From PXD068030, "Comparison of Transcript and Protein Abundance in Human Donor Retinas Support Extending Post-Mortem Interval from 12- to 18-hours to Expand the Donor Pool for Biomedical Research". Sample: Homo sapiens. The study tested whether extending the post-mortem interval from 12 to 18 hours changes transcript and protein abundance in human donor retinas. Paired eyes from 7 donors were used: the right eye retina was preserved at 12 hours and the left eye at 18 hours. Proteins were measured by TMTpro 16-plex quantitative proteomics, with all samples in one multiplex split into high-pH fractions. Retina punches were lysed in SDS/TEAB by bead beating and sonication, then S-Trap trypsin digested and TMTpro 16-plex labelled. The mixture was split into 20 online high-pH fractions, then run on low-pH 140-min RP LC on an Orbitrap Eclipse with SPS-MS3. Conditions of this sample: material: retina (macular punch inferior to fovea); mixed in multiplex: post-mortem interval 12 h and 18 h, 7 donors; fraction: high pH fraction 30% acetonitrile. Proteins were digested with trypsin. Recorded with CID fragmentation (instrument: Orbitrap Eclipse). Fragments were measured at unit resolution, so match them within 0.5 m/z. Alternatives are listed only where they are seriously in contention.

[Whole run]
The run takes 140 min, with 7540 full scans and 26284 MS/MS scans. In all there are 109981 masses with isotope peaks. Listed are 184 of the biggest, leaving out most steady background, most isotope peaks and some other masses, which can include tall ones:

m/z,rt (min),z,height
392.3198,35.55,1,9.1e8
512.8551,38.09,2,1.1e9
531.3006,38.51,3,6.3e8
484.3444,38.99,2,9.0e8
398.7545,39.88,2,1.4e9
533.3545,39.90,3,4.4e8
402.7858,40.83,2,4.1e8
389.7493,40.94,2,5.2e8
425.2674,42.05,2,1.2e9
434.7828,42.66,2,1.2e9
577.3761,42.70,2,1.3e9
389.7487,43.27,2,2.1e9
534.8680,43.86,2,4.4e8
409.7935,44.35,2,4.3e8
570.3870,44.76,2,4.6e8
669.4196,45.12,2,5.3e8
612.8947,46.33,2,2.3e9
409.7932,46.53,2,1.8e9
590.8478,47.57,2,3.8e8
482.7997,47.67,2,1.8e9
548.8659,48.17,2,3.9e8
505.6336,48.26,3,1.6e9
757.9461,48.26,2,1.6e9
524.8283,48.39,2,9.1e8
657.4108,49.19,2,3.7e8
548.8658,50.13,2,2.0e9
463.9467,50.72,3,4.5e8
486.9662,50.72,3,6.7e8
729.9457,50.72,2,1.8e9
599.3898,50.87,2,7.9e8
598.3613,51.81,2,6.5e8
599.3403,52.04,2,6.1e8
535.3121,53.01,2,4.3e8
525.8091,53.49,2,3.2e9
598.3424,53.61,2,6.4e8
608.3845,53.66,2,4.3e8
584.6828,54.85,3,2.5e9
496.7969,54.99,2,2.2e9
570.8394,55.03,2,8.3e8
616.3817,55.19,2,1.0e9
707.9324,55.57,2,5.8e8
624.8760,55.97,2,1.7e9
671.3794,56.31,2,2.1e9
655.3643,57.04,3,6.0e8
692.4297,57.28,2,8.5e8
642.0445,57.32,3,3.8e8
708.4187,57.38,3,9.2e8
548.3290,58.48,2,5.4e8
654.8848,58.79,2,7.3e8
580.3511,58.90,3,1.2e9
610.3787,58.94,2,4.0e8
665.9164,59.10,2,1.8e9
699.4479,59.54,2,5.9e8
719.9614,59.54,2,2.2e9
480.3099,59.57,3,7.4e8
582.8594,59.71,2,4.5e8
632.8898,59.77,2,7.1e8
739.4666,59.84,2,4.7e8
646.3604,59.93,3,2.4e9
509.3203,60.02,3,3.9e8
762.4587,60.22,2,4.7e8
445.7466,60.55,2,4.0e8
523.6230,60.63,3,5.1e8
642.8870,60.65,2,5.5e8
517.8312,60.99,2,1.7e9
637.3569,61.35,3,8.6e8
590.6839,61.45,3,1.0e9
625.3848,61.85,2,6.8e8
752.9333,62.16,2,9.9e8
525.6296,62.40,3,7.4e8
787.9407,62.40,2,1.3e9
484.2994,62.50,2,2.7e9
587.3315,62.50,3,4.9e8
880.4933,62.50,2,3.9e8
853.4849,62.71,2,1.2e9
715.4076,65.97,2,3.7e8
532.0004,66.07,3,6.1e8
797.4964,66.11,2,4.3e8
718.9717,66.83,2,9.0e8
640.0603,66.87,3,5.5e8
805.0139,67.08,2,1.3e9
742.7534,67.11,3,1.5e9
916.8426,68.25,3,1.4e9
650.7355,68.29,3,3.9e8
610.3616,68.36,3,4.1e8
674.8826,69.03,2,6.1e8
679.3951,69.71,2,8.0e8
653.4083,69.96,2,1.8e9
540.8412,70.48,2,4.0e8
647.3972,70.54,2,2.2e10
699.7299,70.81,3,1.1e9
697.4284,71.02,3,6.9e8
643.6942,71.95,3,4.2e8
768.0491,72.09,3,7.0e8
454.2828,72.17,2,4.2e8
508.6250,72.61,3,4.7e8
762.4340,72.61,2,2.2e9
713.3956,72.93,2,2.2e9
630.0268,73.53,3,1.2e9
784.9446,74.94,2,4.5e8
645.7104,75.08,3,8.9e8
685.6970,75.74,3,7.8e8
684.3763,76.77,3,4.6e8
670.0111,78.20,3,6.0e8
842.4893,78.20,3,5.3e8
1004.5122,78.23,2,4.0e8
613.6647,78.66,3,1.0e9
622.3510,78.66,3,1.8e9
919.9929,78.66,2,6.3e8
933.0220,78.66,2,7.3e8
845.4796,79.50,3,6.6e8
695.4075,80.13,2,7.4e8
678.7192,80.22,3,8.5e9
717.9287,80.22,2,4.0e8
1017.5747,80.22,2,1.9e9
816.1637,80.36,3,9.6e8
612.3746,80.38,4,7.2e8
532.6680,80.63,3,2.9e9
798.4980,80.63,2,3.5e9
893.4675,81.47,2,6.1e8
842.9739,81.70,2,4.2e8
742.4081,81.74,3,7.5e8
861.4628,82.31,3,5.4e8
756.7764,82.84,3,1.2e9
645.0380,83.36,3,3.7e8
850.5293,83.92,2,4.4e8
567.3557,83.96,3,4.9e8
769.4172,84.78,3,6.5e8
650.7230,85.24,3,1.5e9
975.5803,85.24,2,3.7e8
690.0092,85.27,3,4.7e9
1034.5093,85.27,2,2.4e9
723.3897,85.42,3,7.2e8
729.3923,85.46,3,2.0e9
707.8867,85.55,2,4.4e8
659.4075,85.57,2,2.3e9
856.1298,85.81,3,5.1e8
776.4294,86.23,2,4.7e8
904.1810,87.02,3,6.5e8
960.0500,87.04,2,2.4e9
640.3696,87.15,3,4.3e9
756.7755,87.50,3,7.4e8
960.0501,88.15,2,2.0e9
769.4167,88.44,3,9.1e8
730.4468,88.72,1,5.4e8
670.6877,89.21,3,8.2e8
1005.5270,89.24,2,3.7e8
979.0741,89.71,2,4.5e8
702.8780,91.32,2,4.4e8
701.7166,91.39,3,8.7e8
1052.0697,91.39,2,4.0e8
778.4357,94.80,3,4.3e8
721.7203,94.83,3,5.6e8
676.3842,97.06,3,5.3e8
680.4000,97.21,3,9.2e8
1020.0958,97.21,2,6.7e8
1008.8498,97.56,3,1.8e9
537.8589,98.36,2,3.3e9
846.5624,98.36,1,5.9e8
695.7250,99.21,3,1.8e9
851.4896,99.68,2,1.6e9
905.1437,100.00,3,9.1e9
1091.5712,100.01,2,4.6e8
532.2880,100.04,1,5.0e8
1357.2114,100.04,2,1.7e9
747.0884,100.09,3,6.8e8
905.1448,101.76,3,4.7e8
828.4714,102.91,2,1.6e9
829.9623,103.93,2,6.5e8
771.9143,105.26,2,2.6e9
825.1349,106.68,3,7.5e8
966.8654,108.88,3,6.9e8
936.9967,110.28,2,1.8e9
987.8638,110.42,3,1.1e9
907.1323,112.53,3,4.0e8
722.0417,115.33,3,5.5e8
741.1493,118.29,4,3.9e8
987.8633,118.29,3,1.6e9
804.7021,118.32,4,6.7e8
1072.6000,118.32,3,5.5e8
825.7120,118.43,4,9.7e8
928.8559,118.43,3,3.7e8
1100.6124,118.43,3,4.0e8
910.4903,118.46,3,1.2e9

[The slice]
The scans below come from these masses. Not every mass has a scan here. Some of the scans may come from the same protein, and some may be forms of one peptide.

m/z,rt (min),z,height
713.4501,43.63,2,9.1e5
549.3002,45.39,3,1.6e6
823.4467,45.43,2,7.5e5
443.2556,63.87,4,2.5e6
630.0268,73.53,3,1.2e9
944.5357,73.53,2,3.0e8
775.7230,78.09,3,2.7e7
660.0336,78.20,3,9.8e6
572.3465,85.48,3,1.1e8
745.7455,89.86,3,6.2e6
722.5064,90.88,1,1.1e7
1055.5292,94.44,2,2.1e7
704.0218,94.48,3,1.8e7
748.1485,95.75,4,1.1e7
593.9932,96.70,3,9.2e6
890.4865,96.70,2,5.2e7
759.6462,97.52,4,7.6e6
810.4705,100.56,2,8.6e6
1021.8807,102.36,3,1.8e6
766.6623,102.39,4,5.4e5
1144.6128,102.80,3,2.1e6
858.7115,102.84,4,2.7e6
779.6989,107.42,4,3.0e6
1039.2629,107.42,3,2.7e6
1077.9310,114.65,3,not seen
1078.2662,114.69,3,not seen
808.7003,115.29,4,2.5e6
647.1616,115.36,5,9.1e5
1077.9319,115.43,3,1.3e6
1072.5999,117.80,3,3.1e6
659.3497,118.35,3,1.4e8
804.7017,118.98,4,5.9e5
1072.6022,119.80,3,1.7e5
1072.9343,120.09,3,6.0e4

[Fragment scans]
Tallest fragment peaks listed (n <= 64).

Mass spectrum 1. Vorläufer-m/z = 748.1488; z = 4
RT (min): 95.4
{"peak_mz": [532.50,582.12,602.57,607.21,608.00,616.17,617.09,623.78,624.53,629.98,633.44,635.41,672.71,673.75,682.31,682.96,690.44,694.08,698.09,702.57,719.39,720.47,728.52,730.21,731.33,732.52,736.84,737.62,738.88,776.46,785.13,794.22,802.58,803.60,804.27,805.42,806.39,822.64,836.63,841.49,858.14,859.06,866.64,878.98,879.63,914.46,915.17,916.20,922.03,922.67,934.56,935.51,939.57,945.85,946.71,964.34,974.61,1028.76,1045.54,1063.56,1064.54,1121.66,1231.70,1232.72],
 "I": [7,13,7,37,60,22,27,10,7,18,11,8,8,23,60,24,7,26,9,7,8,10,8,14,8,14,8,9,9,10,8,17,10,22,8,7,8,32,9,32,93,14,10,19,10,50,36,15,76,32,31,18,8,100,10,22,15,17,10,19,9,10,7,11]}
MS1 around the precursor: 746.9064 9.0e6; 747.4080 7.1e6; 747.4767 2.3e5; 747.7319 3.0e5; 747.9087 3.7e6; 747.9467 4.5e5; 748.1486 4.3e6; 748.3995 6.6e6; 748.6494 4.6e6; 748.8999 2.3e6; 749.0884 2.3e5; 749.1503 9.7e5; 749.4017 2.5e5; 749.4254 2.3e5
Peptide call: (+304.21)-AQEVLEFHQSLGALVEGTGHLLEAH, probability 99%
Matched peaks: 532.50 is y10(2+), 582.12 is y5 or y11(2+), 629.98 is b8(2+), 633.44 is b3, 673.75 is y13(2+), 694.08 is b9(2+), 702.57 is y14(2+), 719.39 is y6, 732.52 is b4, 737.62 is b10(2+), 776.46 is y7, 794.22 is b11(2+), 802.58 is y16(2+), 822.64 is b12(2+), 841.49 is b21(3+), 858.14 is b13(2+), 866.64 is y17(2+), 914.46 is b14(2+), 922.03 is b23(3+), 934.56 is y9, 935.51 is y9 iso1, 945.85 is b24(3+), 964.34 is b15(2+), 974.61 is b6, 1028.76 is b16(2+), 1045.54 is y10-H2O, 1063.56 is y10, 1064.54 is y10 iso1, 1121.66 is b7

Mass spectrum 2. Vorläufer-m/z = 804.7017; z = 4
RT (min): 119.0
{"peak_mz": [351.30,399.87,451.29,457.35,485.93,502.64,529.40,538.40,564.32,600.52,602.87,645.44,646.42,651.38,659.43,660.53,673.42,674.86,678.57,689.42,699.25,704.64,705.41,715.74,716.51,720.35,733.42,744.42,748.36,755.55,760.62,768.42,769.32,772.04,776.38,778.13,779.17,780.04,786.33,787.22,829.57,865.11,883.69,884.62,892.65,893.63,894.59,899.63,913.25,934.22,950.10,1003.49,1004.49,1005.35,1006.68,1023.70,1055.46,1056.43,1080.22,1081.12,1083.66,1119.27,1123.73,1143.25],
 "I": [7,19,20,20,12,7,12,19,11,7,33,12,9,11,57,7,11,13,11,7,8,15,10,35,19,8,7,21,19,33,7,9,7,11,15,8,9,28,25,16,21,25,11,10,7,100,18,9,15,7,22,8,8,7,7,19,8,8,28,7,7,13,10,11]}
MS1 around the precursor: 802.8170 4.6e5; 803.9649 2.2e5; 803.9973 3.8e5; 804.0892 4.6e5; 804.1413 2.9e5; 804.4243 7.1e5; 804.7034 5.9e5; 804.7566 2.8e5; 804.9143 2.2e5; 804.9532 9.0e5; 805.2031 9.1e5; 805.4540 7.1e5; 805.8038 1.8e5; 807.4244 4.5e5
Peptide call: (+304.21)-VTSEVALAEILGADLQMLSGDPHLK(+304.21), probability 99%
Matched peaks: 351.30 is y3(2+), 399.87 is y4(2+), 451.29 is y1, 457.35 is y5(2+), 485.93 is y6(2+), 564.32 is y2 or a3, 602.87 is b9(2+), 651.38 is y9(2+), 659.43 is b10(2+), 715.74 is y10(2+), 744.42 is b12(2+), 772.04 is y11(2+), 780.04 is b13(2+), 829.57 is y12(2+), 865.11 is y13(2+), 893.63 is y14(2+), 950.10 is y15(2+), 1004.49 is b7, 1006.68 is y16(2+), 1023.70 is b17(2+), 1080.22 is b18(2+), 1123.73 is b19(2+), 1143.25 is b20-H2O(2+)

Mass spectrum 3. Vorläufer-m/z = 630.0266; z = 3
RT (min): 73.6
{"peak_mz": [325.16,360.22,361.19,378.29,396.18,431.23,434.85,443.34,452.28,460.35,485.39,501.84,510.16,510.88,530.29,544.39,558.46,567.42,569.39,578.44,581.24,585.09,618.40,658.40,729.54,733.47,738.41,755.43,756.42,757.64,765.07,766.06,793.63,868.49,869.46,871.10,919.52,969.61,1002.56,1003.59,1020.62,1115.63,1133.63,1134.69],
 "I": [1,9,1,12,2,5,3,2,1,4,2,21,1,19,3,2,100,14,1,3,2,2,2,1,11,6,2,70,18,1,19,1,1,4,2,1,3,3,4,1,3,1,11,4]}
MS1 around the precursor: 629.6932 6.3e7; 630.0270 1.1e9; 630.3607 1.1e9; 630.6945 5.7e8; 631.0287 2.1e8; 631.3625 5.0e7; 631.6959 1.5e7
Peptide call: (+304.21)-VTEVWTLPQVAGQR, probability 99%
Matched peaks: 360.22 is y3, 361.19 is y3 iso1, 378.29 is y7(2+), 431.23 is y4, 434.85 is y8(2+), 460.35 is b5(2+), 485.39 is y9(2+), 510.88 is b6(2+), 530.29 is y5, 558.46 is b7-H2O(2+), 567.42 is b7(2+), 578.44 is y10(2+), 729.54 is b10(2+), 733.47 is b4, 755.43 is y7, 756.42 is y7 iso1, 765.07 is b11(2+), 868.49 is y8, 869.46 is y8 iso1, 919.52 is b5, 969.61 is y9, 1002.56 is b6-H2O, 1003.59 is b6-H2O iso1, 1020.62 is b6, 1133.63 is b7, 1134.69 is b7 iso1

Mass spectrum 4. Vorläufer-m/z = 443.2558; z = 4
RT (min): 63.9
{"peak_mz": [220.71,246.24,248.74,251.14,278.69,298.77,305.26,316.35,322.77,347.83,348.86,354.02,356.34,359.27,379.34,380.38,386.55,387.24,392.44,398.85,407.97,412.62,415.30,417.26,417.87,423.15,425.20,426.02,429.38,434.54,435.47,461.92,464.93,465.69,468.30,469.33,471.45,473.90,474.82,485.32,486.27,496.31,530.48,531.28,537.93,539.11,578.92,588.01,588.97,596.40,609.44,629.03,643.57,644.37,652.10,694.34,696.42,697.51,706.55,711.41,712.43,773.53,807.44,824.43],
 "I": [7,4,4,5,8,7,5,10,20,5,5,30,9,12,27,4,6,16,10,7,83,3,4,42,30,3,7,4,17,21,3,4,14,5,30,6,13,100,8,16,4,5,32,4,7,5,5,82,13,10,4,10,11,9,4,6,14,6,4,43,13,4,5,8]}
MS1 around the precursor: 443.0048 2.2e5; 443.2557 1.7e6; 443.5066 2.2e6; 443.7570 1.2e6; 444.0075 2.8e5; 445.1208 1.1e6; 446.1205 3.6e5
Peptide call: (+304.21)-YQDIIHSIHLAR, probability 99%
Matched peaks: 246.24 is y2, 316.35 is y8(3+), 348.86 is y6(2+), 354.02 is y9(3+), 359.27 is y3, 392.44 is y10(3+), 417.26 is y7(2+), 464.93 is y8-H2O(2+), 468.30 is b1, 469.33 is b1 iso1, 471.45 is b9(3+), 473.90 is y8(2+), 496.31 is y4, 530.48 is y9(2+), 537.93 is b6(2+), 588.01 is y10(2+), 596.40 is b2, 609.44 is y5, 629.03 is b8-H2O(2+), 652.10 is y11(2+), 694.34 is b3-NH3, 696.42 is y6, 697.51 is y6 iso1, 706.55 is b9(2+), 711.41 is b3, 712.43 is b3 iso1, 807.44 is b4-NH3, 824.43 is b4

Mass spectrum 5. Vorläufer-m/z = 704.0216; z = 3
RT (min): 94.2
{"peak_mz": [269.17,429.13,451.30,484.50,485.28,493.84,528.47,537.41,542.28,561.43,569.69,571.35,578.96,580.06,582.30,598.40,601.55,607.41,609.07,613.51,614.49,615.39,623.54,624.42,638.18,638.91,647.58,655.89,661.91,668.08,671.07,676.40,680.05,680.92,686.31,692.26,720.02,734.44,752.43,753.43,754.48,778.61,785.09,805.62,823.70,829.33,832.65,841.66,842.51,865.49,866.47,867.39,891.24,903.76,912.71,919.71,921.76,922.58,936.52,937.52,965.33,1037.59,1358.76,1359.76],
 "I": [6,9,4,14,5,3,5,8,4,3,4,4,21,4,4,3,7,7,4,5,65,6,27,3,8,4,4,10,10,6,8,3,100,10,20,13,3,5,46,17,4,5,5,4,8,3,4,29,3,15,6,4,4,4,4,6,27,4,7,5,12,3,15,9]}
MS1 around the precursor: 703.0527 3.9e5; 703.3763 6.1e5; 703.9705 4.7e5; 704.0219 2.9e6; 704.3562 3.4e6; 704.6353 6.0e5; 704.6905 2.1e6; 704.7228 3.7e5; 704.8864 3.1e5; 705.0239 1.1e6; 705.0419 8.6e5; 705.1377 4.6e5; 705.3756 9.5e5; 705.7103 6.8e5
Peptide call: (+304.21)-YNPGSYSTAIPLLC(+57.02)SY, probability 99%
Matched peaks: 269.17 is y2, 429.13 is y3, 542.28 is y4, 578.96 is b8-H2O(2+), 582.30 is b2, 614.49 is b9-H2O(2+), 623.54 is b9(2+), 671.07 is b10-H2O(2+), 680.05 is b10(2+), 734.44 is y6-H2O, 752.43 is y6, 753.43 is y6 iso1, 785.09 is b12(2+), 832.65 is b13-H2O(2+), 841.66 is b13(2+), 865.49 is y7, 866.47 is y7 iso1, 921.76 is b14(2+), 936.52 is y8, 937.52 is y8 iso1, 965.33 is b15(2+), 1037.59 is y9, 1358.76 is b10, 1359.76 is b10 iso1

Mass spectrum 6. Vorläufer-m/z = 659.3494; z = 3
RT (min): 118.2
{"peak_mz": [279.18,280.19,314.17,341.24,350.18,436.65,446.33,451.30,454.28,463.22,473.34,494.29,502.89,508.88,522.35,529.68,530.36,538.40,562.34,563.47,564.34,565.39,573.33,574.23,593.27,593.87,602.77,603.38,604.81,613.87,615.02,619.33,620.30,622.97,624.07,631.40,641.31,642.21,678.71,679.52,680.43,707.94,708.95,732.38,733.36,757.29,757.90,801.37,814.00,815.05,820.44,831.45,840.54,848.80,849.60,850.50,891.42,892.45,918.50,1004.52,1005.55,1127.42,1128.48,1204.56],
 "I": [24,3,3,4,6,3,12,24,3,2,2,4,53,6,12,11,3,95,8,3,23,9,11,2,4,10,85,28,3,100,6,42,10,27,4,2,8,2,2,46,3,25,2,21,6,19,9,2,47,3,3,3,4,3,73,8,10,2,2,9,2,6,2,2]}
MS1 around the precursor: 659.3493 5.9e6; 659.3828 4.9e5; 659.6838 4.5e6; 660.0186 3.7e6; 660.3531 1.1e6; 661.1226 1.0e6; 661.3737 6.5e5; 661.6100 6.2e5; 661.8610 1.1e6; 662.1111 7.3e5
Peptide call: (+304.21)-FDSFADASVLGVLAPY, probability 90%
Matched peaks: 279.18 is y2, 350.18 is y3, 463.22 is y4, 562.34 is y5, 563.47 is y5 iso1, 564.34 is b8-H2O(2+), 573.33 is b8(2+), 613.87 is b9-H2O(2+), 619.33 is y6, 620.30 is y6 iso1, 622.97 is b9(2+), 679.52 is b10(2+), 707.94 is b11(2+), 732.38 is y7, 733.36 is y7 iso1, 757.29 is b12(2+), 801.37 is b4, 814.00 is b13(2+), 831.45 is y8, 840.54 is b14-H2O(2+), 849.60 is b14(2+), 918.50 is y9, 1127.42 is b8-H2O, 1128.48 is b8-H2O iso1

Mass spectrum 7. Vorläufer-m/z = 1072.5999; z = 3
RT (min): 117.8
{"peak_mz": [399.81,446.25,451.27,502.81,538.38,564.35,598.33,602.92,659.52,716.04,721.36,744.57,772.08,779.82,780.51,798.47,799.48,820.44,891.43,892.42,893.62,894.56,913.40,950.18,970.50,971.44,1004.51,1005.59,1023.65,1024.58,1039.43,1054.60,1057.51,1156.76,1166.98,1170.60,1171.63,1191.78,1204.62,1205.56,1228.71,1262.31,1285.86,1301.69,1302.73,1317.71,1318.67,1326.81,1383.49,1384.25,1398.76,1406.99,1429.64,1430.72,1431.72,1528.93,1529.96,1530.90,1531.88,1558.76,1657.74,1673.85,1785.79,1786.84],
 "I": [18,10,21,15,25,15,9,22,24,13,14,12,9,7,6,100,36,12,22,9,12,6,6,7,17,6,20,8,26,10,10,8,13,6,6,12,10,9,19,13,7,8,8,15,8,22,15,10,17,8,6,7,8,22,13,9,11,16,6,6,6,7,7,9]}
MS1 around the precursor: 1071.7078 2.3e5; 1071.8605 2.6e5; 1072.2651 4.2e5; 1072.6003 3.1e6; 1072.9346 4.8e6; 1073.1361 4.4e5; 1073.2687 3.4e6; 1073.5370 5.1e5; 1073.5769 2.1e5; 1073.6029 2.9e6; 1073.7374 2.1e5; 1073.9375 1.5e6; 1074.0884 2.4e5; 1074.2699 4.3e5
The same neutral mass as scan 2, in a different charge state. Shared peaks include scan 2's b12(2+), b13(2+), b17(2+), y1, y4(2+), y11(2+), y14(2+) and y15(2+).
Peptide call: (+304.21)-VTSEVALAEILGADLQMLSGDPHLK(+304.21), probability 99%
Matched peaks: 399.81 is y4(2+), 446.25 is b6(2+), 451.27 is y1, 502.81 is b7(2+), 538.38 is b8(2+), 564.35 is y2, 602.92 is b9(2+), 659.52 is b10(2+), 721.36 is b4, 744.57 is b12(2+), 772.08 is y11(2+), 779.82 is b13(2+), 798.47 is y4, 799.48 is y4 iso1, 820.44 is b5, 891.43 is b6, 892.42 is b6 iso1, 893.62 is y14(2+), 913.40 is y5, 950.18 is y15(2+), 970.50 is y6, 971.44 is y6 iso1, 1004.51 is b7, 1005.59 is b7 iso1, 1023.65 is b17(2+), 1057.51 is y7, 1170.60 is y8, 1171.63 is y8 iso1, 1204.62 is b9, 1205.56 is b9 iso1, 1301.69 is y9, 1302.73 is y9 iso1, 1317.71 is b10, 1318.67 is b10 iso1, 1326.81 is b23(2+), 1383.49 is b24(2+), 1406.99 is y24(2+), 1429.64 is y10, 1430.72 is b11, 1431.72 is b11 iso1, 1558.76 is b13, 1657.74 is y12, 1673.85 is b14, 1785.79 is y14, 1786.84 is b15

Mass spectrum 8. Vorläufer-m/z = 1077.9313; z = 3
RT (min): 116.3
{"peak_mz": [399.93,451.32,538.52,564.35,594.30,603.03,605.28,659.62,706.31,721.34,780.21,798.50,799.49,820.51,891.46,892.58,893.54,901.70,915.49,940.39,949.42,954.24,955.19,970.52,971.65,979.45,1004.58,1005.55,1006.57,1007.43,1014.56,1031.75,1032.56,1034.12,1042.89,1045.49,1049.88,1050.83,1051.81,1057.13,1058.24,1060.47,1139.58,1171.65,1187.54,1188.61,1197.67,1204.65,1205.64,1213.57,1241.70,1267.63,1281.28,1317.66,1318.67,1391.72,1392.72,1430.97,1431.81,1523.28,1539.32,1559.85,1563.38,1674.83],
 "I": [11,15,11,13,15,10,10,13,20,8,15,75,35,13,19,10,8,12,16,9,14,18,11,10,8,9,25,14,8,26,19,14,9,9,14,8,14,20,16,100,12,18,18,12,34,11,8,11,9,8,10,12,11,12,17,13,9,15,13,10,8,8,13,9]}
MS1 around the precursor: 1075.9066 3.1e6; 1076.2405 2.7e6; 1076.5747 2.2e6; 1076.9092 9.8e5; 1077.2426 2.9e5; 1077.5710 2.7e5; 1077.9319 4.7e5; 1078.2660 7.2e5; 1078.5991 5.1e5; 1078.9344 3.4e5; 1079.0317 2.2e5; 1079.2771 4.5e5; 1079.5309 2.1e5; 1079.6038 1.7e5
Relative to scan 7, the neutral mass is about 15.99 Da heavier. The peaks in common include that scan's b7, b9, b11, y1, y2, y4, y4(2+) and y6. Shifted by that mass, divided by the ion's charge: that scan's b17(2+) to 1031.75, b24(2+) to 1391.72, y9 to 1317.66, y14(2+) to 901.70.
Peptide call: (+304.21)-VTSEVALAEILGADLQM(+15.99)LSGDPHLK(+304.21), probability 99%
Matched peaks: 399.93 is y4(2+), 451.32 is y1, 564.35 is y2, 659.62 is y9(2+) or b10(2+), 721.34 is b4, 780.21 is b13(2+) or y11(2+), 798.50 is y4, 799.49 is y4 iso1, 820.51 is b5, 891.46 is b6, 892.58 is b6 iso1, 901.70 is y14(2+), 970.52 is y6, 1004.58 is b7, 1005.55 is b7 iso1, 1014.56 is y16(2+), 1031.75 is b17(2+), 1197.67 is y20-H2O(2+), 1204.65 is b9, 1205.64 is b9 iso1, 1317.66 is y9, 1391.72 is b24(2+), 1430.97 is b11, 1431.81 is b11 iso1

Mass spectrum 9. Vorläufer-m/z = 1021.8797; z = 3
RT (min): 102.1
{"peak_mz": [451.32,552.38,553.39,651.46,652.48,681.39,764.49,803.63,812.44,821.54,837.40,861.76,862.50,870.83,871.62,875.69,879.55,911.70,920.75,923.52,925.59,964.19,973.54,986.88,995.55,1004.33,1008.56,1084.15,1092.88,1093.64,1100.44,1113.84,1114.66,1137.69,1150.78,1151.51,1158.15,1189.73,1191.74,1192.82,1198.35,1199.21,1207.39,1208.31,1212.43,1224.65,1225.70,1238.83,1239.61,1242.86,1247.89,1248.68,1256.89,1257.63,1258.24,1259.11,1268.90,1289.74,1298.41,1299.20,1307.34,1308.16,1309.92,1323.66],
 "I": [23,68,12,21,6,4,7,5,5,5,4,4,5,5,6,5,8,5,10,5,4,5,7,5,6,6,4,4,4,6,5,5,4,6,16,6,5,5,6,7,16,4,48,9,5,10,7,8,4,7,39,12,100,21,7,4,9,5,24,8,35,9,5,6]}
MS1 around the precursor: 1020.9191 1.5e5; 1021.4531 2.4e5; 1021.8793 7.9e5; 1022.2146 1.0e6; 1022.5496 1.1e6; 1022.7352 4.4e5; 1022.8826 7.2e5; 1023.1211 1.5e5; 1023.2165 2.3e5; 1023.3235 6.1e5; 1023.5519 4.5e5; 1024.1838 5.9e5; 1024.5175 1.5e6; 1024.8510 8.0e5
Peptide call: VPTLLQHLASMDFSTVVSEEDLVTK(+304.21), probability 99%
Matched peaks: 451.32 is y1, 552.38 is y2, 553.39 is y2 iso1, 651.46 is y3, 764.49 is y4, 821.54 is b15(2+), 879.55 is y5, 920.75 is b17(2+), 964.19 is b18(2+), 973.54 is b9, 1008.56 is y6, 1137.69 is y7, 1150.78 is b21(2+), 1191.74 is b11, 1198.35 is b22-H2O(2+) or y19-NH3(2+), 1207.39 is b22(2+), 1224.65 is y8, 1225.70 is y8 iso1, 1247.89 is b23-H2O(2+), 1256.89 is b23(2+), 1298.41 is b24-H2O(2+), 1307.34 is b24(2+), 1323.66 is y9

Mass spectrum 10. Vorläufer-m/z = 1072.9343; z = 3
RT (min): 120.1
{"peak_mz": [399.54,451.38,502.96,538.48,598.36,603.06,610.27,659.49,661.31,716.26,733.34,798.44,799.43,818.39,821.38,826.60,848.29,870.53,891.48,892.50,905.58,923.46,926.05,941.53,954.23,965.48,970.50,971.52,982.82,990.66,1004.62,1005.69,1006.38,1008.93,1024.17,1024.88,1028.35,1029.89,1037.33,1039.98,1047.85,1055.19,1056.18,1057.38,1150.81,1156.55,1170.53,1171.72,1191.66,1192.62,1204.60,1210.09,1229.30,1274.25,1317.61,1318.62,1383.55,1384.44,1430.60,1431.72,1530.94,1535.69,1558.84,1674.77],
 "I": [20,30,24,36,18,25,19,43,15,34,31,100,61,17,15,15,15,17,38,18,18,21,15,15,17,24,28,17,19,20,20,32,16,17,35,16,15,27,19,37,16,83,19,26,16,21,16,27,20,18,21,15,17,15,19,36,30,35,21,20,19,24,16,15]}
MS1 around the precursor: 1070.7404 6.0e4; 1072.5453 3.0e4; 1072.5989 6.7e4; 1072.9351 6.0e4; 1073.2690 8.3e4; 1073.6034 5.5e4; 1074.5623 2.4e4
Peptide call: (+304.21)-VTSEVALAEILGADLQMLSGDPHLK(+304.21) at M+1, probability 90%
Matched peaks: 451.38 is y1, 538.48 is b8(2+), 659.49 is b10(2+), 798.44 is y4, 799.43 is y4 iso1, 891.48 is b6, 892.50 is b6 iso1, 970.50 is y6, 971.52 is y6 iso1, 1004.62 is b7, 1006.38 is y16(2+), 1170.53 is y8, 1204.60 is b9, 1210.09 is b21(2+), 1317.61 is b10 or b23-H2O(2+), 1383.55 is b24(2+), 1558.84 is b13

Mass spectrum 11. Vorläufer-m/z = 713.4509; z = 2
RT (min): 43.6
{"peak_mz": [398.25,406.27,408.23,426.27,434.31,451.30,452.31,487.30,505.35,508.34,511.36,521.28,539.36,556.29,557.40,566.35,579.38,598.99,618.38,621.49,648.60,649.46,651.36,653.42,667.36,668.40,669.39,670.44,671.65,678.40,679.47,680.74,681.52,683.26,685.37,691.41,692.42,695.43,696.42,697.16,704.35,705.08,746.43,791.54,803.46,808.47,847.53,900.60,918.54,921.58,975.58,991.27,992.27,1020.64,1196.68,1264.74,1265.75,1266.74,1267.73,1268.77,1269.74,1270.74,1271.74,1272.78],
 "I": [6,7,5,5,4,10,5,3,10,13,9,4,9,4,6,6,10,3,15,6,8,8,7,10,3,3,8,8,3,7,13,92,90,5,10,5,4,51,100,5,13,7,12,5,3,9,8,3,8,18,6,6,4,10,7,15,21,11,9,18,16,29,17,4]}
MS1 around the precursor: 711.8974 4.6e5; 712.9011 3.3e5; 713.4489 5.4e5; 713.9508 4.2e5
Peptide call: (+304.21)-TVLQTAGK(+304.21), probability 99%
Matched peaks: 406.27 is b1, 434.31 is y1-NH3, 451.30 is y1, 487.30 is b2-H2O, 505.35 is b2, 508.34 is y2, 579.38 is y3, 618.38 is b3, 704.35 is p-H2O(2+), 746.43 is b4, 791.54 is y5-NH3, 808.47 is y5, 847.53 is b5, 900.60 is b6-H2O, 918.54 is b6, 921.58 is y6, 975.58 is b7, 1020.64 is y7

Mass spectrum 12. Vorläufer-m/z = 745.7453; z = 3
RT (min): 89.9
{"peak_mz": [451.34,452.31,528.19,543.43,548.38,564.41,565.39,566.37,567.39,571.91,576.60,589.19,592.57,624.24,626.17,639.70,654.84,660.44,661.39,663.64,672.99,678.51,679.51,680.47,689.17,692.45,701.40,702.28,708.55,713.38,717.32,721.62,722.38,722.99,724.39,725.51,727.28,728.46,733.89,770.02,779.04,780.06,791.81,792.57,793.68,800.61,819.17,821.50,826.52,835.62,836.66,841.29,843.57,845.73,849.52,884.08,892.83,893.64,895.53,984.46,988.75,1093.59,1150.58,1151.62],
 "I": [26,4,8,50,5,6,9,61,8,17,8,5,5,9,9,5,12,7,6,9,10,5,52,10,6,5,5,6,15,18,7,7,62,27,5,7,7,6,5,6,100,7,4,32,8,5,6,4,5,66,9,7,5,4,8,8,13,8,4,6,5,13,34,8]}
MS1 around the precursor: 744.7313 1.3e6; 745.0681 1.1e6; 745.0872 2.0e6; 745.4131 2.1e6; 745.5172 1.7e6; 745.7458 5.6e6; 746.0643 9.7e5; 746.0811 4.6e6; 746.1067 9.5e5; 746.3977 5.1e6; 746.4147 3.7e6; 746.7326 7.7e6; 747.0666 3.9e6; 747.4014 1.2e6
Peptide call: (+304.21)-SYFFDEGPPVLLDK(+304.21), probability 99%
Matched peaks: 451.34 is y1, 452.31 is y1 iso1, 543.43 is y7(2+), 548.38 is y2-H2O, 566.37 is y2, 567.39 is y2 iso1, 571.91 is y8(2+), 624.24 is b8(2+), 672.99 is b9(2+), 679.51 is y3, 680.47 is y3 iso1, 713.38 is b10-H2O(2+), 722.38 is b10(2+), 779.04 is b11(2+), 792.57 is y4, 793.68 is y4 iso1, 821.50 is a4, 835.62 is b12(2+), 849.52 is b4, 884.08 is b13-H2O(2+), 892.83 is b13(2+), 988.75 is y6, 1093.59 is b6, 1150.58 is b7, 1151.62 is b7 iso1

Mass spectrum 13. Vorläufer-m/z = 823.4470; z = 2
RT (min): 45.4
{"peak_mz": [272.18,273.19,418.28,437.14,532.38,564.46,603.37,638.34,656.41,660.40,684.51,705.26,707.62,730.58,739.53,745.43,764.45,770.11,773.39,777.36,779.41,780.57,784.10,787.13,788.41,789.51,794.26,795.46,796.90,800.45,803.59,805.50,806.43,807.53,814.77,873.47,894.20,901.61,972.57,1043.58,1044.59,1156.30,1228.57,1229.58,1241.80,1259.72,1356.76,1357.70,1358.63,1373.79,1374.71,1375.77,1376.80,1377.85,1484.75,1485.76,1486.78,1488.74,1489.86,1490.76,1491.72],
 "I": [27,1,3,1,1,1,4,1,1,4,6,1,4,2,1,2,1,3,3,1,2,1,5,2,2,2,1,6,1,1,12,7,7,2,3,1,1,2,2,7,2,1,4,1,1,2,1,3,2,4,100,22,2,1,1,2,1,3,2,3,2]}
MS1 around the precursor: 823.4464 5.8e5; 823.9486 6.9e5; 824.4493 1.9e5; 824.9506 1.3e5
Peptide call: (+304.21)-LNAGLQAASEDPR, probability 99%
Matched peaks: 272.18 is y2, 418.28 is b1, 660.40 is b4, 773.39 is b5, 901.61 is b6, 972.57 is b7, 1228.57 is y12, 1229.58 is y12 iso1, 1259.72 is b10, 1357.70 is b11-NH3, 1358.63 is b11-NH3 iso1, 1374.71 is b11, 1375.77 is b11 iso1

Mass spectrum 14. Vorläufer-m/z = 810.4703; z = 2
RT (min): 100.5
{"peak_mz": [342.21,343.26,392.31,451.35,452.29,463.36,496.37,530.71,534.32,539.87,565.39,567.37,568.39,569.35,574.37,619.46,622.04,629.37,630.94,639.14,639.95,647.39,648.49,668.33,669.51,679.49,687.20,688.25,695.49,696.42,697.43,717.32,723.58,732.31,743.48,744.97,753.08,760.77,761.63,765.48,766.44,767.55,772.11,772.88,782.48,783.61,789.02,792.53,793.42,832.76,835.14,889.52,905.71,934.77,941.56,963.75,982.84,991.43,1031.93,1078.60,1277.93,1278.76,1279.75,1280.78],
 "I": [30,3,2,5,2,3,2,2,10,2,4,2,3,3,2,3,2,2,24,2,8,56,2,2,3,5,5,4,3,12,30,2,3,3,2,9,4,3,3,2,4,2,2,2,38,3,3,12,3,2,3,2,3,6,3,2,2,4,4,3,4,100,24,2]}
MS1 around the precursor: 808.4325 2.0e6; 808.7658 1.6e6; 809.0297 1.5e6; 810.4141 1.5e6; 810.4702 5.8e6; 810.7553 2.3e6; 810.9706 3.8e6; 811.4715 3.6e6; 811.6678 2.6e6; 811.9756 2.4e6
Peptide call: (+304.21)-FNIGGPTSSIPIL, probability 99%
Matched peaks: 342.21 is y3, 629.37 is y6, 679.49 is b3, 765.48 is a5, 941.56 is y10, 991.43 is b7, 1078.60 is b8, 1278.76 is b10, 1279.75 is b10 iso1

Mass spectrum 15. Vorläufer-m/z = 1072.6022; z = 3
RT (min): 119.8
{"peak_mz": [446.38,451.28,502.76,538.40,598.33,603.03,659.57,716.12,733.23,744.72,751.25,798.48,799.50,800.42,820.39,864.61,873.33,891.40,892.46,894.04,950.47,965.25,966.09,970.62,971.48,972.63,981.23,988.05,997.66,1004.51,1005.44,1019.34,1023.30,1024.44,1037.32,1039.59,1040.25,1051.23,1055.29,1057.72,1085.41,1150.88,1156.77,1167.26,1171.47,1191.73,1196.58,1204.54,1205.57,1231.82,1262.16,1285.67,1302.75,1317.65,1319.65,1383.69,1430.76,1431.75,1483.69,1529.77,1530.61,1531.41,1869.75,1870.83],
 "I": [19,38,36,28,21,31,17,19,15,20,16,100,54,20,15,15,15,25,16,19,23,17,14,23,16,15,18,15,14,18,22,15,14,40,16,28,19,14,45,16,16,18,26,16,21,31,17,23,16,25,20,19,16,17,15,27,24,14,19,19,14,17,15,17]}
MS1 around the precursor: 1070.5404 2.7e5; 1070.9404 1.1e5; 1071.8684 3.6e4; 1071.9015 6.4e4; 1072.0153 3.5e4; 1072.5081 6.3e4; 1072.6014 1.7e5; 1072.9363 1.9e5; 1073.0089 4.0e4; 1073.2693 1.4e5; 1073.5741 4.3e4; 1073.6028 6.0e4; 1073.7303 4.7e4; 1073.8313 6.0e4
Same precursor as scan 7, but 2 min later. Recurring here: scan 7's b9(2+), b11, b12(2+), b24(2+), y1, y4, y6 and y15(2+).
Peptide call: (+304.21)-VTSEVALAEILGADLQMLSGDPHLK(+304.21), probability 90%
Matched peaks: 446.38 is b6(2+), 451.28 is y1, 502.76 is b7(2+), 538.40 is b8(2+), 603.03 is b9(2+), 744.72 is b12(2+), 798.48 is y4, 799.50 is y4 iso1, 820.39 is b5, 891.40 is b6, 892.46 is b6 iso1, 950.47 is y15(2+), 970.62 is y6, 971.48 is y6 iso1, 997.66 is y16-H2O(2+), 1004.51 is b7, 1039.59 is y7-H2O, 1204.54 is b9, 1205.57 is b9 iso1, 1317.65 is b10 or b23-H2O(2+), 1383.69 is b24(2+), 1430.76 is b11, 1431.75 is b11 iso1

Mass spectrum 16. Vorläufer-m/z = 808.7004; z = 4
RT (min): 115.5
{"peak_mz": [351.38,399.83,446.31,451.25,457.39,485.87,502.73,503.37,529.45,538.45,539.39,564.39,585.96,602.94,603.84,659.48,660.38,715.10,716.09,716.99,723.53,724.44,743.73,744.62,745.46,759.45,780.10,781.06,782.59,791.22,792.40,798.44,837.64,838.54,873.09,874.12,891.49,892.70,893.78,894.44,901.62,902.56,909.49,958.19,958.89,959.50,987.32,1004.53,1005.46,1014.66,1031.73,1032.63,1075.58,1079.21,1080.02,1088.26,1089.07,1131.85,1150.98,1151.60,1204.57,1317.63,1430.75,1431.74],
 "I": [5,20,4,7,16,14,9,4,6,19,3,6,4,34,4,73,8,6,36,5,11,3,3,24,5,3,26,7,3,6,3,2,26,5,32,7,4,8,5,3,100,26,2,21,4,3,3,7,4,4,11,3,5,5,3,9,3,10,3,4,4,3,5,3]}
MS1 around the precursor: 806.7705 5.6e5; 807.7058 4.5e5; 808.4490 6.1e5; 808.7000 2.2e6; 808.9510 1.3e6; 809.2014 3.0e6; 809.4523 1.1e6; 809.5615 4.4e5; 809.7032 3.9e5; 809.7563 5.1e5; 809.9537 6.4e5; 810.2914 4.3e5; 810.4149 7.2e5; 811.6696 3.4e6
Same neutral mass as scan 8, in a different charge state. Shared peaks include scan 8's b9, b11, b17(2+), y1, y4, y4(2+), y14(2+) and y16(2+).
Peptide call: (+304.21)-VTSEVALAEILGADLQM(+15.99)LSGDPHLK(+304.21), probability 99%
Matched peaks: 351.38 is y3(2+), 399.83 is y4(2+), 451.25 is y1, 457.39 is y5(2+), 485.87 is y6(2+), 502.73 is b7(2+), 538.45 is b8(2+), 585.96 is y8(2+), 602.94 is b9(2+), 659.48 is y9(2+) or b10(2+), 716.09 is b11(2+), 723.53 is y10(2+), 744.62 is b12(2+), 780.10 is b13(2+) or y11(2+), 798.44 is y4, 837.64 is y12(2+) or b14(2+), 873.09 is y13(2+), 891.49 is b6, 892.70 is y14-H2O(2+), 901.62 is y14(2+), 958.19 is y15(2+) or b16(2+), 1004.53 is b7, 1005.46 is b7 iso1, 1014.66 is y16(2+), 1031.73 is b17(2+), 1075.58 is b8, 1088.26 is b18(2+), 1131.85 is b19(2+), 1204.57 is b9, 1430.75 is b11, 1431.74 is b11 iso1

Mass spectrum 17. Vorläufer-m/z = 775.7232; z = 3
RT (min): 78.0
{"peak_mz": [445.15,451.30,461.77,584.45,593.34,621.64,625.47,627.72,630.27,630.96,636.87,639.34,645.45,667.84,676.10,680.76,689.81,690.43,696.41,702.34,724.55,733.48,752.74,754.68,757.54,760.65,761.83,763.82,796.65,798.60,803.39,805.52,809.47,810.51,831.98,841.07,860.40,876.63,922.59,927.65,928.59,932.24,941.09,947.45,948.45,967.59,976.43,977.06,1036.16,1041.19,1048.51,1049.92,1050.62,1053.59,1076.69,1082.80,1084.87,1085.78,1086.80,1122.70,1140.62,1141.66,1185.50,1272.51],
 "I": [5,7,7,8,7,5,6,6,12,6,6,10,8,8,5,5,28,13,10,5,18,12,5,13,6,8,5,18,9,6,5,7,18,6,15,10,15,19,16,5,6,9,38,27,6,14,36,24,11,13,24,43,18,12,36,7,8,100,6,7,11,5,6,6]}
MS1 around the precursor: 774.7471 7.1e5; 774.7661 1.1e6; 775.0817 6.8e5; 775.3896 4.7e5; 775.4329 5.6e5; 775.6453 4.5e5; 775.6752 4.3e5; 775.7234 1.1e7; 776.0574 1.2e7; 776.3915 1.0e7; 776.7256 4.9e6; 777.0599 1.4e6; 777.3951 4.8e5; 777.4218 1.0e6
Peptide call: (+304.21)-DLYILMSHTSGSAAEAFAH, probability 99%
Matched peaks: 445.15 is y4, 584.45 is y12-H2O(2+), 593.34 is y12(2+), 636.87 is y13(2+), 639.34 is b8(2+), 645.45 is y6, 689.81 is b9(2+), 696.41 is b3, 702.34 is y14(2+), 724.55 is b10-H2O(2+), 733.48 is b10(2+), 796.65 is b12-H2O(2+), 803.39 is y8, 805.52 is b12(2+), 809.47 is b4, 810.51 is b4 iso1, 831.98 is b13-H2O(2+), 841.07 is b13(2+), 860.40 is y9, 876.63 is b14(2+), 922.59 is b5, 941.09 is b15(2+), 947.45 is y10, 948.45 is y10 iso1, 967.59 is b16-H2O(2+), 976.43 is b16(2+), 1041.19 is b17-H2O(2+), 1048.51 is y11, 1049.92 is b17(2+), 1053.59 is b6, 1076.69 is b18-H2O(2+), 1085.78 is b18(2+), 1122.70 is b7-H2O, 1140.62 is b7, 1141.66 is b7 iso1, 1185.50 is y12, 1272.51 is y13

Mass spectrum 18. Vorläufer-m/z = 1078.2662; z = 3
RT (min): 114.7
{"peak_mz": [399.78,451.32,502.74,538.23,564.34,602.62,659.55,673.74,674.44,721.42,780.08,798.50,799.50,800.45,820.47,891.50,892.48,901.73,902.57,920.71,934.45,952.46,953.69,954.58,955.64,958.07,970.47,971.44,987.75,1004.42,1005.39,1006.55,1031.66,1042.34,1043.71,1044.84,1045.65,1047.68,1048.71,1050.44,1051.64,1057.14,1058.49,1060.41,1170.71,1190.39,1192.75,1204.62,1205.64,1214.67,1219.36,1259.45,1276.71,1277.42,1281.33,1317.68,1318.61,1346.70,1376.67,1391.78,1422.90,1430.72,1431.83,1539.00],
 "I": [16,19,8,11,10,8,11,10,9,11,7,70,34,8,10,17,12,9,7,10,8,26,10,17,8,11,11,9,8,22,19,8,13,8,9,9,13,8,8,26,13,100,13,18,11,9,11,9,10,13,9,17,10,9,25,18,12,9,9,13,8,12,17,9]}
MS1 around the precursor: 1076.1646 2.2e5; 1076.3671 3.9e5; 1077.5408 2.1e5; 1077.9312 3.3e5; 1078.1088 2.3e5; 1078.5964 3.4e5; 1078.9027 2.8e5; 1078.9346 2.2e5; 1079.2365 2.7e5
Peptide call: (+304.21)-VTSEVALAEILGADLQM(+15.99)LSGDPHLK(+304.21) at M+1, probability 90%
Matched peaks: 399.78 is y4(2+), 451.32 is y1, 502.74 is b7(2+), 564.34 is y2, 659.55 is y9(2+) or b10(2+), 721.42 is b4, 798.50 is y4, 799.50 is y4 iso1, 820.47 is b5, 891.50 is b6, 892.48 is b6 iso1, 901.73 is y14(2+), 952.46 is y6-H2O, 958.07 is y15(2+) or b16(2+), 970.47 is y6, 1004.42 is b7, 1031.66 is b17(2+), 1047.68 is a8, 1170.71 is y8, 1204.62 is b9, 1317.68 is y9 or b10, 1430.72 is b11

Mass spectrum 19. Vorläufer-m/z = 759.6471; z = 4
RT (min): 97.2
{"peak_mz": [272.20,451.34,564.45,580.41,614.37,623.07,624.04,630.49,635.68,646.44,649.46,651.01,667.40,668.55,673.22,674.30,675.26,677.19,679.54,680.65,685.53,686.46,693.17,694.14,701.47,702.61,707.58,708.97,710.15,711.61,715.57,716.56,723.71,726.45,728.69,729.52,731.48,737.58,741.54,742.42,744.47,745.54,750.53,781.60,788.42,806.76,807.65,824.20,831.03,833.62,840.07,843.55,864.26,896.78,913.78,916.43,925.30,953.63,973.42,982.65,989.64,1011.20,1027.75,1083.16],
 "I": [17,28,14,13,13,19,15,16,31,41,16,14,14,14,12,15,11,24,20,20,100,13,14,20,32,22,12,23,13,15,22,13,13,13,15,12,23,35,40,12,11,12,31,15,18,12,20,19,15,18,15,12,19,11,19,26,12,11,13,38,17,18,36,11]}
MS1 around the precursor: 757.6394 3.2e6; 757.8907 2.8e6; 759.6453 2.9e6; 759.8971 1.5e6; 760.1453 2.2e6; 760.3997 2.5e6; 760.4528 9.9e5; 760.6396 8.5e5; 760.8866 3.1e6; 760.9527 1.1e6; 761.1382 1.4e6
Peptide call: SHEILSISDPQTLASVLTAGVQSSLNDPR, probability 99%
Matched peaks: 272.20 is y2, 580.41 is b5, 614.37 is y5, 623.07 is y12(2+), 649.46 is b6-H2O, 667.40 is b6, 701.47 is y6, 711.61 is b13(2+), 788.42 is y7, 840.07 is b16(2+), 896.78 is b17(2+), 916.43 is y8, 982.65 is b9 or b19(2+), 1011.20 is b20(2+), 1027.75 is y20(2+)

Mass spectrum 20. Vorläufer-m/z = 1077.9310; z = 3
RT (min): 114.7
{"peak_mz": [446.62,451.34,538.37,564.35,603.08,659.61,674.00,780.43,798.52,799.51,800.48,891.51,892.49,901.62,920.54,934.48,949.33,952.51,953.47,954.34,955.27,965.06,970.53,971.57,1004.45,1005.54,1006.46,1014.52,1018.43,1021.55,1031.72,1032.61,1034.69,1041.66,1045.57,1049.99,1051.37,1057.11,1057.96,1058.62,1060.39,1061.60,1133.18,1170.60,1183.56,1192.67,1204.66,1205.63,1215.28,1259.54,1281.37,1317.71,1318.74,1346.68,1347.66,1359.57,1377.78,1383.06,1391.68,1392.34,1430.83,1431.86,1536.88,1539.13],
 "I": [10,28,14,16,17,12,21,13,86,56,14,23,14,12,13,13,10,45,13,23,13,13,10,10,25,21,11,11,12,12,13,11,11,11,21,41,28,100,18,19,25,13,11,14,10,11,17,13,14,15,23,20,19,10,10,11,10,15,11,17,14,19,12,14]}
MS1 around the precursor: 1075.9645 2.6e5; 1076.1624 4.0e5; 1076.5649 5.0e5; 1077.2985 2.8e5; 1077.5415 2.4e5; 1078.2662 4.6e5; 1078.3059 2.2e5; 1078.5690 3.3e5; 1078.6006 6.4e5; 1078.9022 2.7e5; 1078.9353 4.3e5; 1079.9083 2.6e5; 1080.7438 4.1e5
Same precursor as scan 8, but 2 min earlier. The peaks in common include that scan's b17(2+), b24(2+), y1, y2, y4, y6, y14(2+) and y16(2+).
Peptide call: (+304.21)-VTSEVALAEILGADLQM(+15.99)LSGDPHLK(+304.21), probability 99%
Matched peaks: 451.34 is y1, 564.35 is y2, 659.61 is y9(2+) or b10(2+), 798.52 is y4, 799.51 is y4 iso1, 891.51 is b6, 892.49 is b6 iso1, 901.62 is y14(2+), 952.51 is y6-H2O, 953.47 is y6-H2O iso1, 970.53 is y6, 1014.52 is y16(2+), 1031.72 is b17(2+), 1170.60 is y8, 1204.66 is b9, 1205.63 is b9 iso1, 1317.71 is y9 or b10, 1391.68 is b24(2+), 1430.83 is b11

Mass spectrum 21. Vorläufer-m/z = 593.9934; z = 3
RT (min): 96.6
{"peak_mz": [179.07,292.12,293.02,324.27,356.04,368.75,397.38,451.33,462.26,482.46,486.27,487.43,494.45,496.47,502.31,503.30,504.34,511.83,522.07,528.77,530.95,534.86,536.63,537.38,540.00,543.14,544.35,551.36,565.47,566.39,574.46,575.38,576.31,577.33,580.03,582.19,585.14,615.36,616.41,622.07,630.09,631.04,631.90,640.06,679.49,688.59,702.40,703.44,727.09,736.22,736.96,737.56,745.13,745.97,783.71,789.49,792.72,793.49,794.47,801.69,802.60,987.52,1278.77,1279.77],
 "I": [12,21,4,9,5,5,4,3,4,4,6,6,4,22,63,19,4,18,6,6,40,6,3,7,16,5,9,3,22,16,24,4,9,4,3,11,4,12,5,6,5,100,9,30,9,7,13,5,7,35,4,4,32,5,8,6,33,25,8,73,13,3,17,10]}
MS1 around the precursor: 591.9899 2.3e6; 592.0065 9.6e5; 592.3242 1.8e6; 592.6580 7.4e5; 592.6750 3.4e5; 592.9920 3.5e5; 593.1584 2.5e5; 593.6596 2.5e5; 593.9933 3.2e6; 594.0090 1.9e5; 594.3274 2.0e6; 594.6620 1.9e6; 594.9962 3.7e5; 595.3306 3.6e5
Relative to scan 14, this peptide measures about 160.03 Da heavier. The peaks in common include that scan's b10. Shifted by that mass: that scan's y3 to 502.31 (y4 here), y6 to 789.49 (y7 here).
Peptide call: (+304.21)-FNIGGPTSSIPILC(+57.02), probability 99%
Matched peaks: 179.07 is y1, 292.12 is y2, 496.47 is b7(2+), 502.31 is y4, 503.30 is y4 iso1, 530.95 is b8-H2O(2+), 540.00 is b8(2+), 574.46 is b9-H2O(2+), 615.36 is y5, 616.41 is y5 iso1, 631.04 is b10-H2O(2+), 640.06 is b10(2+), 679.49 is b3 or b11-H2O(2+), 688.59 is b11(2+), 702.40 is y6, 703.44 is y6 iso1, 736.22 is b12-H2O(2+), 745.13 is b12(2+), 789.49 is y7, 792.72 is b13-H2O(2+), 801.69 is b13(2+), 987.52 is y9, 1278.77 is b10, 1279.77 is b10 iso1

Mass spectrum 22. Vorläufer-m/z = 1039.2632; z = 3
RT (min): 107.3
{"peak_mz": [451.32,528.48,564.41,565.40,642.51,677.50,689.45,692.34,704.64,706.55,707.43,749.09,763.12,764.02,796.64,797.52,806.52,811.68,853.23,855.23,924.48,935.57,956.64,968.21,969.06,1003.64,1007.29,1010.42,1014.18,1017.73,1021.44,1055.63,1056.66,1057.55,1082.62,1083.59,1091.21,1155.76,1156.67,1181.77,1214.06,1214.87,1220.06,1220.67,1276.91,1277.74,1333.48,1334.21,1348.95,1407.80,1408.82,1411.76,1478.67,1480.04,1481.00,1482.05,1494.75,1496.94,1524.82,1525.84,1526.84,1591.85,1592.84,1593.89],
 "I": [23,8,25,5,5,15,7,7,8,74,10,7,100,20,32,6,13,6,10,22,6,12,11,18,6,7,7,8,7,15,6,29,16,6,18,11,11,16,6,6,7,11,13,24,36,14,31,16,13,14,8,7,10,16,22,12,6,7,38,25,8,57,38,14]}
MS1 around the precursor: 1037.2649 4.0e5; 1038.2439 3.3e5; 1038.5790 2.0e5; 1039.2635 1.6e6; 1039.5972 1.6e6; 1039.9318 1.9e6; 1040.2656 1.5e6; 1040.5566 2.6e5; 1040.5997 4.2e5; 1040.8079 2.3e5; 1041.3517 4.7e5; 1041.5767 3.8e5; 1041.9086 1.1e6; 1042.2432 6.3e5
Peptide call: (+304.21)-DRIPGIVPMQIPSPEVFEELIK(+304.21), probability 99%
Matched peaks: 451.32 is y1, 528.48 is b7(2+), 564.41 is y2, 565.40 is y2 iso1, 642.51 is b9(2+), 677.50 is y3, 689.45 is b3, 704.64 is y9(2+), 706.55 is b10(2+), 763.12 is b11(2+), 796.64 is y11(2+), 806.52 is y4, 811.68 is b12(2+), 853.23 is y12(2+), 855.23 is b13(2+), 935.57 is y5, 956.64 is b6, 968.21 is b15(2+), 1017.73 is b16(2+), 1055.63 is b7, 1056.66 is b7 iso1, 1082.62 is y6, 1083.59 is y6 iso1, 1091.21 is b17(2+), 1155.76 is b18(2+), 1181.77 is y7, 1214.06 is y19(2+), 1220.06 is b19(2+), 1276.91 is b20(2+), 1333.48 is b21(2+), 1348.95 is y21(2+), 1407.80 is y9, 1408.82 is y9 iso1, 1411.76 is b10, 1494.75 is y10, 1524.82 is b11, 1525.84 is b11 iso1, 1591.85 is y11, 1592.84 is y11 iso1

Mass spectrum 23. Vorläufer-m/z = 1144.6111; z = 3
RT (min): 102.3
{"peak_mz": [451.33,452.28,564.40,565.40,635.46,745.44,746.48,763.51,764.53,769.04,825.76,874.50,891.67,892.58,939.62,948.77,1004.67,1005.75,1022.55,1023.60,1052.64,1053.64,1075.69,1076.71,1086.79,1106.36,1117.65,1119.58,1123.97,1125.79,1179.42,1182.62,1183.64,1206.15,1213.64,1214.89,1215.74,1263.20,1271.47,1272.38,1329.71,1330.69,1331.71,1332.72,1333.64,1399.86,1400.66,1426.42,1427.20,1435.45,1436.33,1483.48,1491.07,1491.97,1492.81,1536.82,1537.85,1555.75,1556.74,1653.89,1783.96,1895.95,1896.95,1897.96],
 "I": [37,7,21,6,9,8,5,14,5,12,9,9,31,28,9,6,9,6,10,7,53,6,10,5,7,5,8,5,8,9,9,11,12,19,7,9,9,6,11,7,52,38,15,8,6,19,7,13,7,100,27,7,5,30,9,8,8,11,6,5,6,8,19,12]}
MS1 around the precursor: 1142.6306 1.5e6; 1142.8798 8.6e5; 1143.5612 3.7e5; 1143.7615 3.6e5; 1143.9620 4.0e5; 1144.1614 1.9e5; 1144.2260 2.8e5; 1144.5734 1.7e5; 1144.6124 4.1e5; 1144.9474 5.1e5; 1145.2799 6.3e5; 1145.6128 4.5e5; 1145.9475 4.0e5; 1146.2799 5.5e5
Peptide call: (+304.21)-VLLDNYC(+57.02)FPENLLGM(+15.99)QEAIQQAIK(+304.21), probability 99%
Matched peaks: 451.33 is y1, 452.28 is y1 iso1, 564.40 is y2, 565.40 is y2 iso1, 635.46 is y3, 745.44 is b4, 763.51 is y4, 764.53 is y4 iso1, 769.04 is y11(2+), 825.76 is y12(2+), 874.50 is y5-NH3, 891.67 is y5, 948.77 is b13(2+), 1004.67 is y6, 1005.75 is y6 iso1, 1022.55 is b6, 1023.60 is b6 iso1, 1075.69 is y7, 1076.71 is y7 iso1, 1125.79 is y17(2+), 1179.42 is b17(2+), 1182.62 is b7, 1214.89 is b18(2+), 1271.47 is b19(2+), 1329.71 is b8, 1330.69 is b8 iso1, 1536.82 is y11, 1537.85 is b10-H2O, 1555.75 is b10, 1556.74 is b10 iso1, 1895.95 is b13

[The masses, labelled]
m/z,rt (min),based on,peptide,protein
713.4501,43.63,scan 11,(+304.21)-TVLQTAGK(+304.21),RBP3
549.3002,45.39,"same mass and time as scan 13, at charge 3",(+304.21)-LNAGLQAASEDPR,RBP3
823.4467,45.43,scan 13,(+304.21)-LNAGLQAASEDPR,RBP3
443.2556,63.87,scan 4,(+304.21)-YQDIIHSIHLAR,BAZ1B
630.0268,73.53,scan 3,(+304.21)-VTEVWTLPQVAGQR,RBP3
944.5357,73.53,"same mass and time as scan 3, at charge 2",(+304.21)-VTEVWTLPQVAGQR,RBP3
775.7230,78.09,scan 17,(+304.21)-DLYILMSHTSGSAAEAFAH,RBP3
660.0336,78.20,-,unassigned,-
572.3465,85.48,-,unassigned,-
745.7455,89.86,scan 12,(+304.21)-SYFFDEGPPVLLDK(+304.21),RBP3
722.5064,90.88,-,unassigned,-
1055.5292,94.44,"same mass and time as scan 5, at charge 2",(+304.21)-YNPGSYSTAIPLLC(+57.02)SY,RBP3
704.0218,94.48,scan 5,(+304.21)-YNPGSYSTAIPLLC(+57.02)SY,RBP3
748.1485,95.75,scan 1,(+304.21)-AQEVLEFHQSLGALVEGTGHLLEAH,RBP3
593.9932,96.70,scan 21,(+304.21)-FNIGGPTSSIPILC(+57.02),RBP3
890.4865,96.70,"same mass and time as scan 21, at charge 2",(+304.21)-FNIGGPTSSIPILC(+57.02),RBP3
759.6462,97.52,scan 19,SHEILSISDPQTLASVLTAGVQSSLNDPR,RBP3
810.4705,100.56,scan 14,(+304.21)-FNIGGPTSSIPIL,RBP3
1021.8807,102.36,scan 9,VPTLLQHLASMDFSTVVSEEDLVTK(+304.21),RBP3
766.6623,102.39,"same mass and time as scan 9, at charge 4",VPTLLQHLASMDFSTVVSEEDLVTK(+304.21),RBP3
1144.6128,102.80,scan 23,(+304.21)-VLLDNYC(+57.02)FPENLLGM(+15.99)QEAIQQAIK(+304.21),RBP3
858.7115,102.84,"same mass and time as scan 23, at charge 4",(+304.21)-VLLDNYC(+57.02)FPENLLGM(+15.99)QEAIQQAIK(+304.21),RBP3
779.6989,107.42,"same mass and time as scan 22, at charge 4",(+304.21)-DRIPGIVPMQIPSPEVFEELIK(+304.21),RBP3
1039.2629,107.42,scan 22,(+304.21)-DRIPGIVPMQIPSPEVFEELIK(+304.21),RBP3
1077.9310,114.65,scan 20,(+304.21)-VTSEVALAEILGADLQM(+15.99)LSGDPHLK(+304.21),RBP3
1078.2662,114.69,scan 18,(+304.21)-VTSEVALAEILGADLQM(+15.99)LSGDPHLK(+304.21) at M+1,RBP3
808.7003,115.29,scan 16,(+304.21)-VTSEVALAEILGADLQM(+15.99)LSGDPHLK(+304.21),RBP3
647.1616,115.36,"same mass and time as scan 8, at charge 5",(+304.21)-VTSEVALAEILGADLQM(+15.99)LSGDPHLK(+304.21),RBP3
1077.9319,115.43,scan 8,(+304.21)-VTSEVALAEILGADLQM(+15.99)LSGDPHLK(+304.21),RBP3
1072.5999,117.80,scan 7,(+304.21)-VTSEVALAEILGADLQMLSGDPHLK(+304.21),RBP3
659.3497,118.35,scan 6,(+304.21)-FDSFADASVLGVLAPY,RBP3
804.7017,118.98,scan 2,(+304.21)-VTSEVALAEILGADLQMLSGDPHLK(+304.21),RBP3
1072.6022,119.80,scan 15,(+304.21)-VTSEVALAEILGADLQMLSGDPHLK(+304.21),RBP3
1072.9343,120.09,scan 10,(+304.21)-VTSEVALAEILGADLQMLSGDPHLK(+304.21) at M+1,RBP3

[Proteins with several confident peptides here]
- Scans 1, 2, 3, 5, 6, 7, 8, 9, 10, 11, 12, 13, 14, 15, 16, 17, 18, 19, 20, 21, 22 and 23: 15 peptides of Retinol-binding protein 3 (RBP3, P10745). These scans cover residues 34-86, 347-384, 444-459, 626-650, 784-799, 820-833, 839-857, 939-946, 975-999, 1009-1030 and 1083-1110 of its 1247 residues.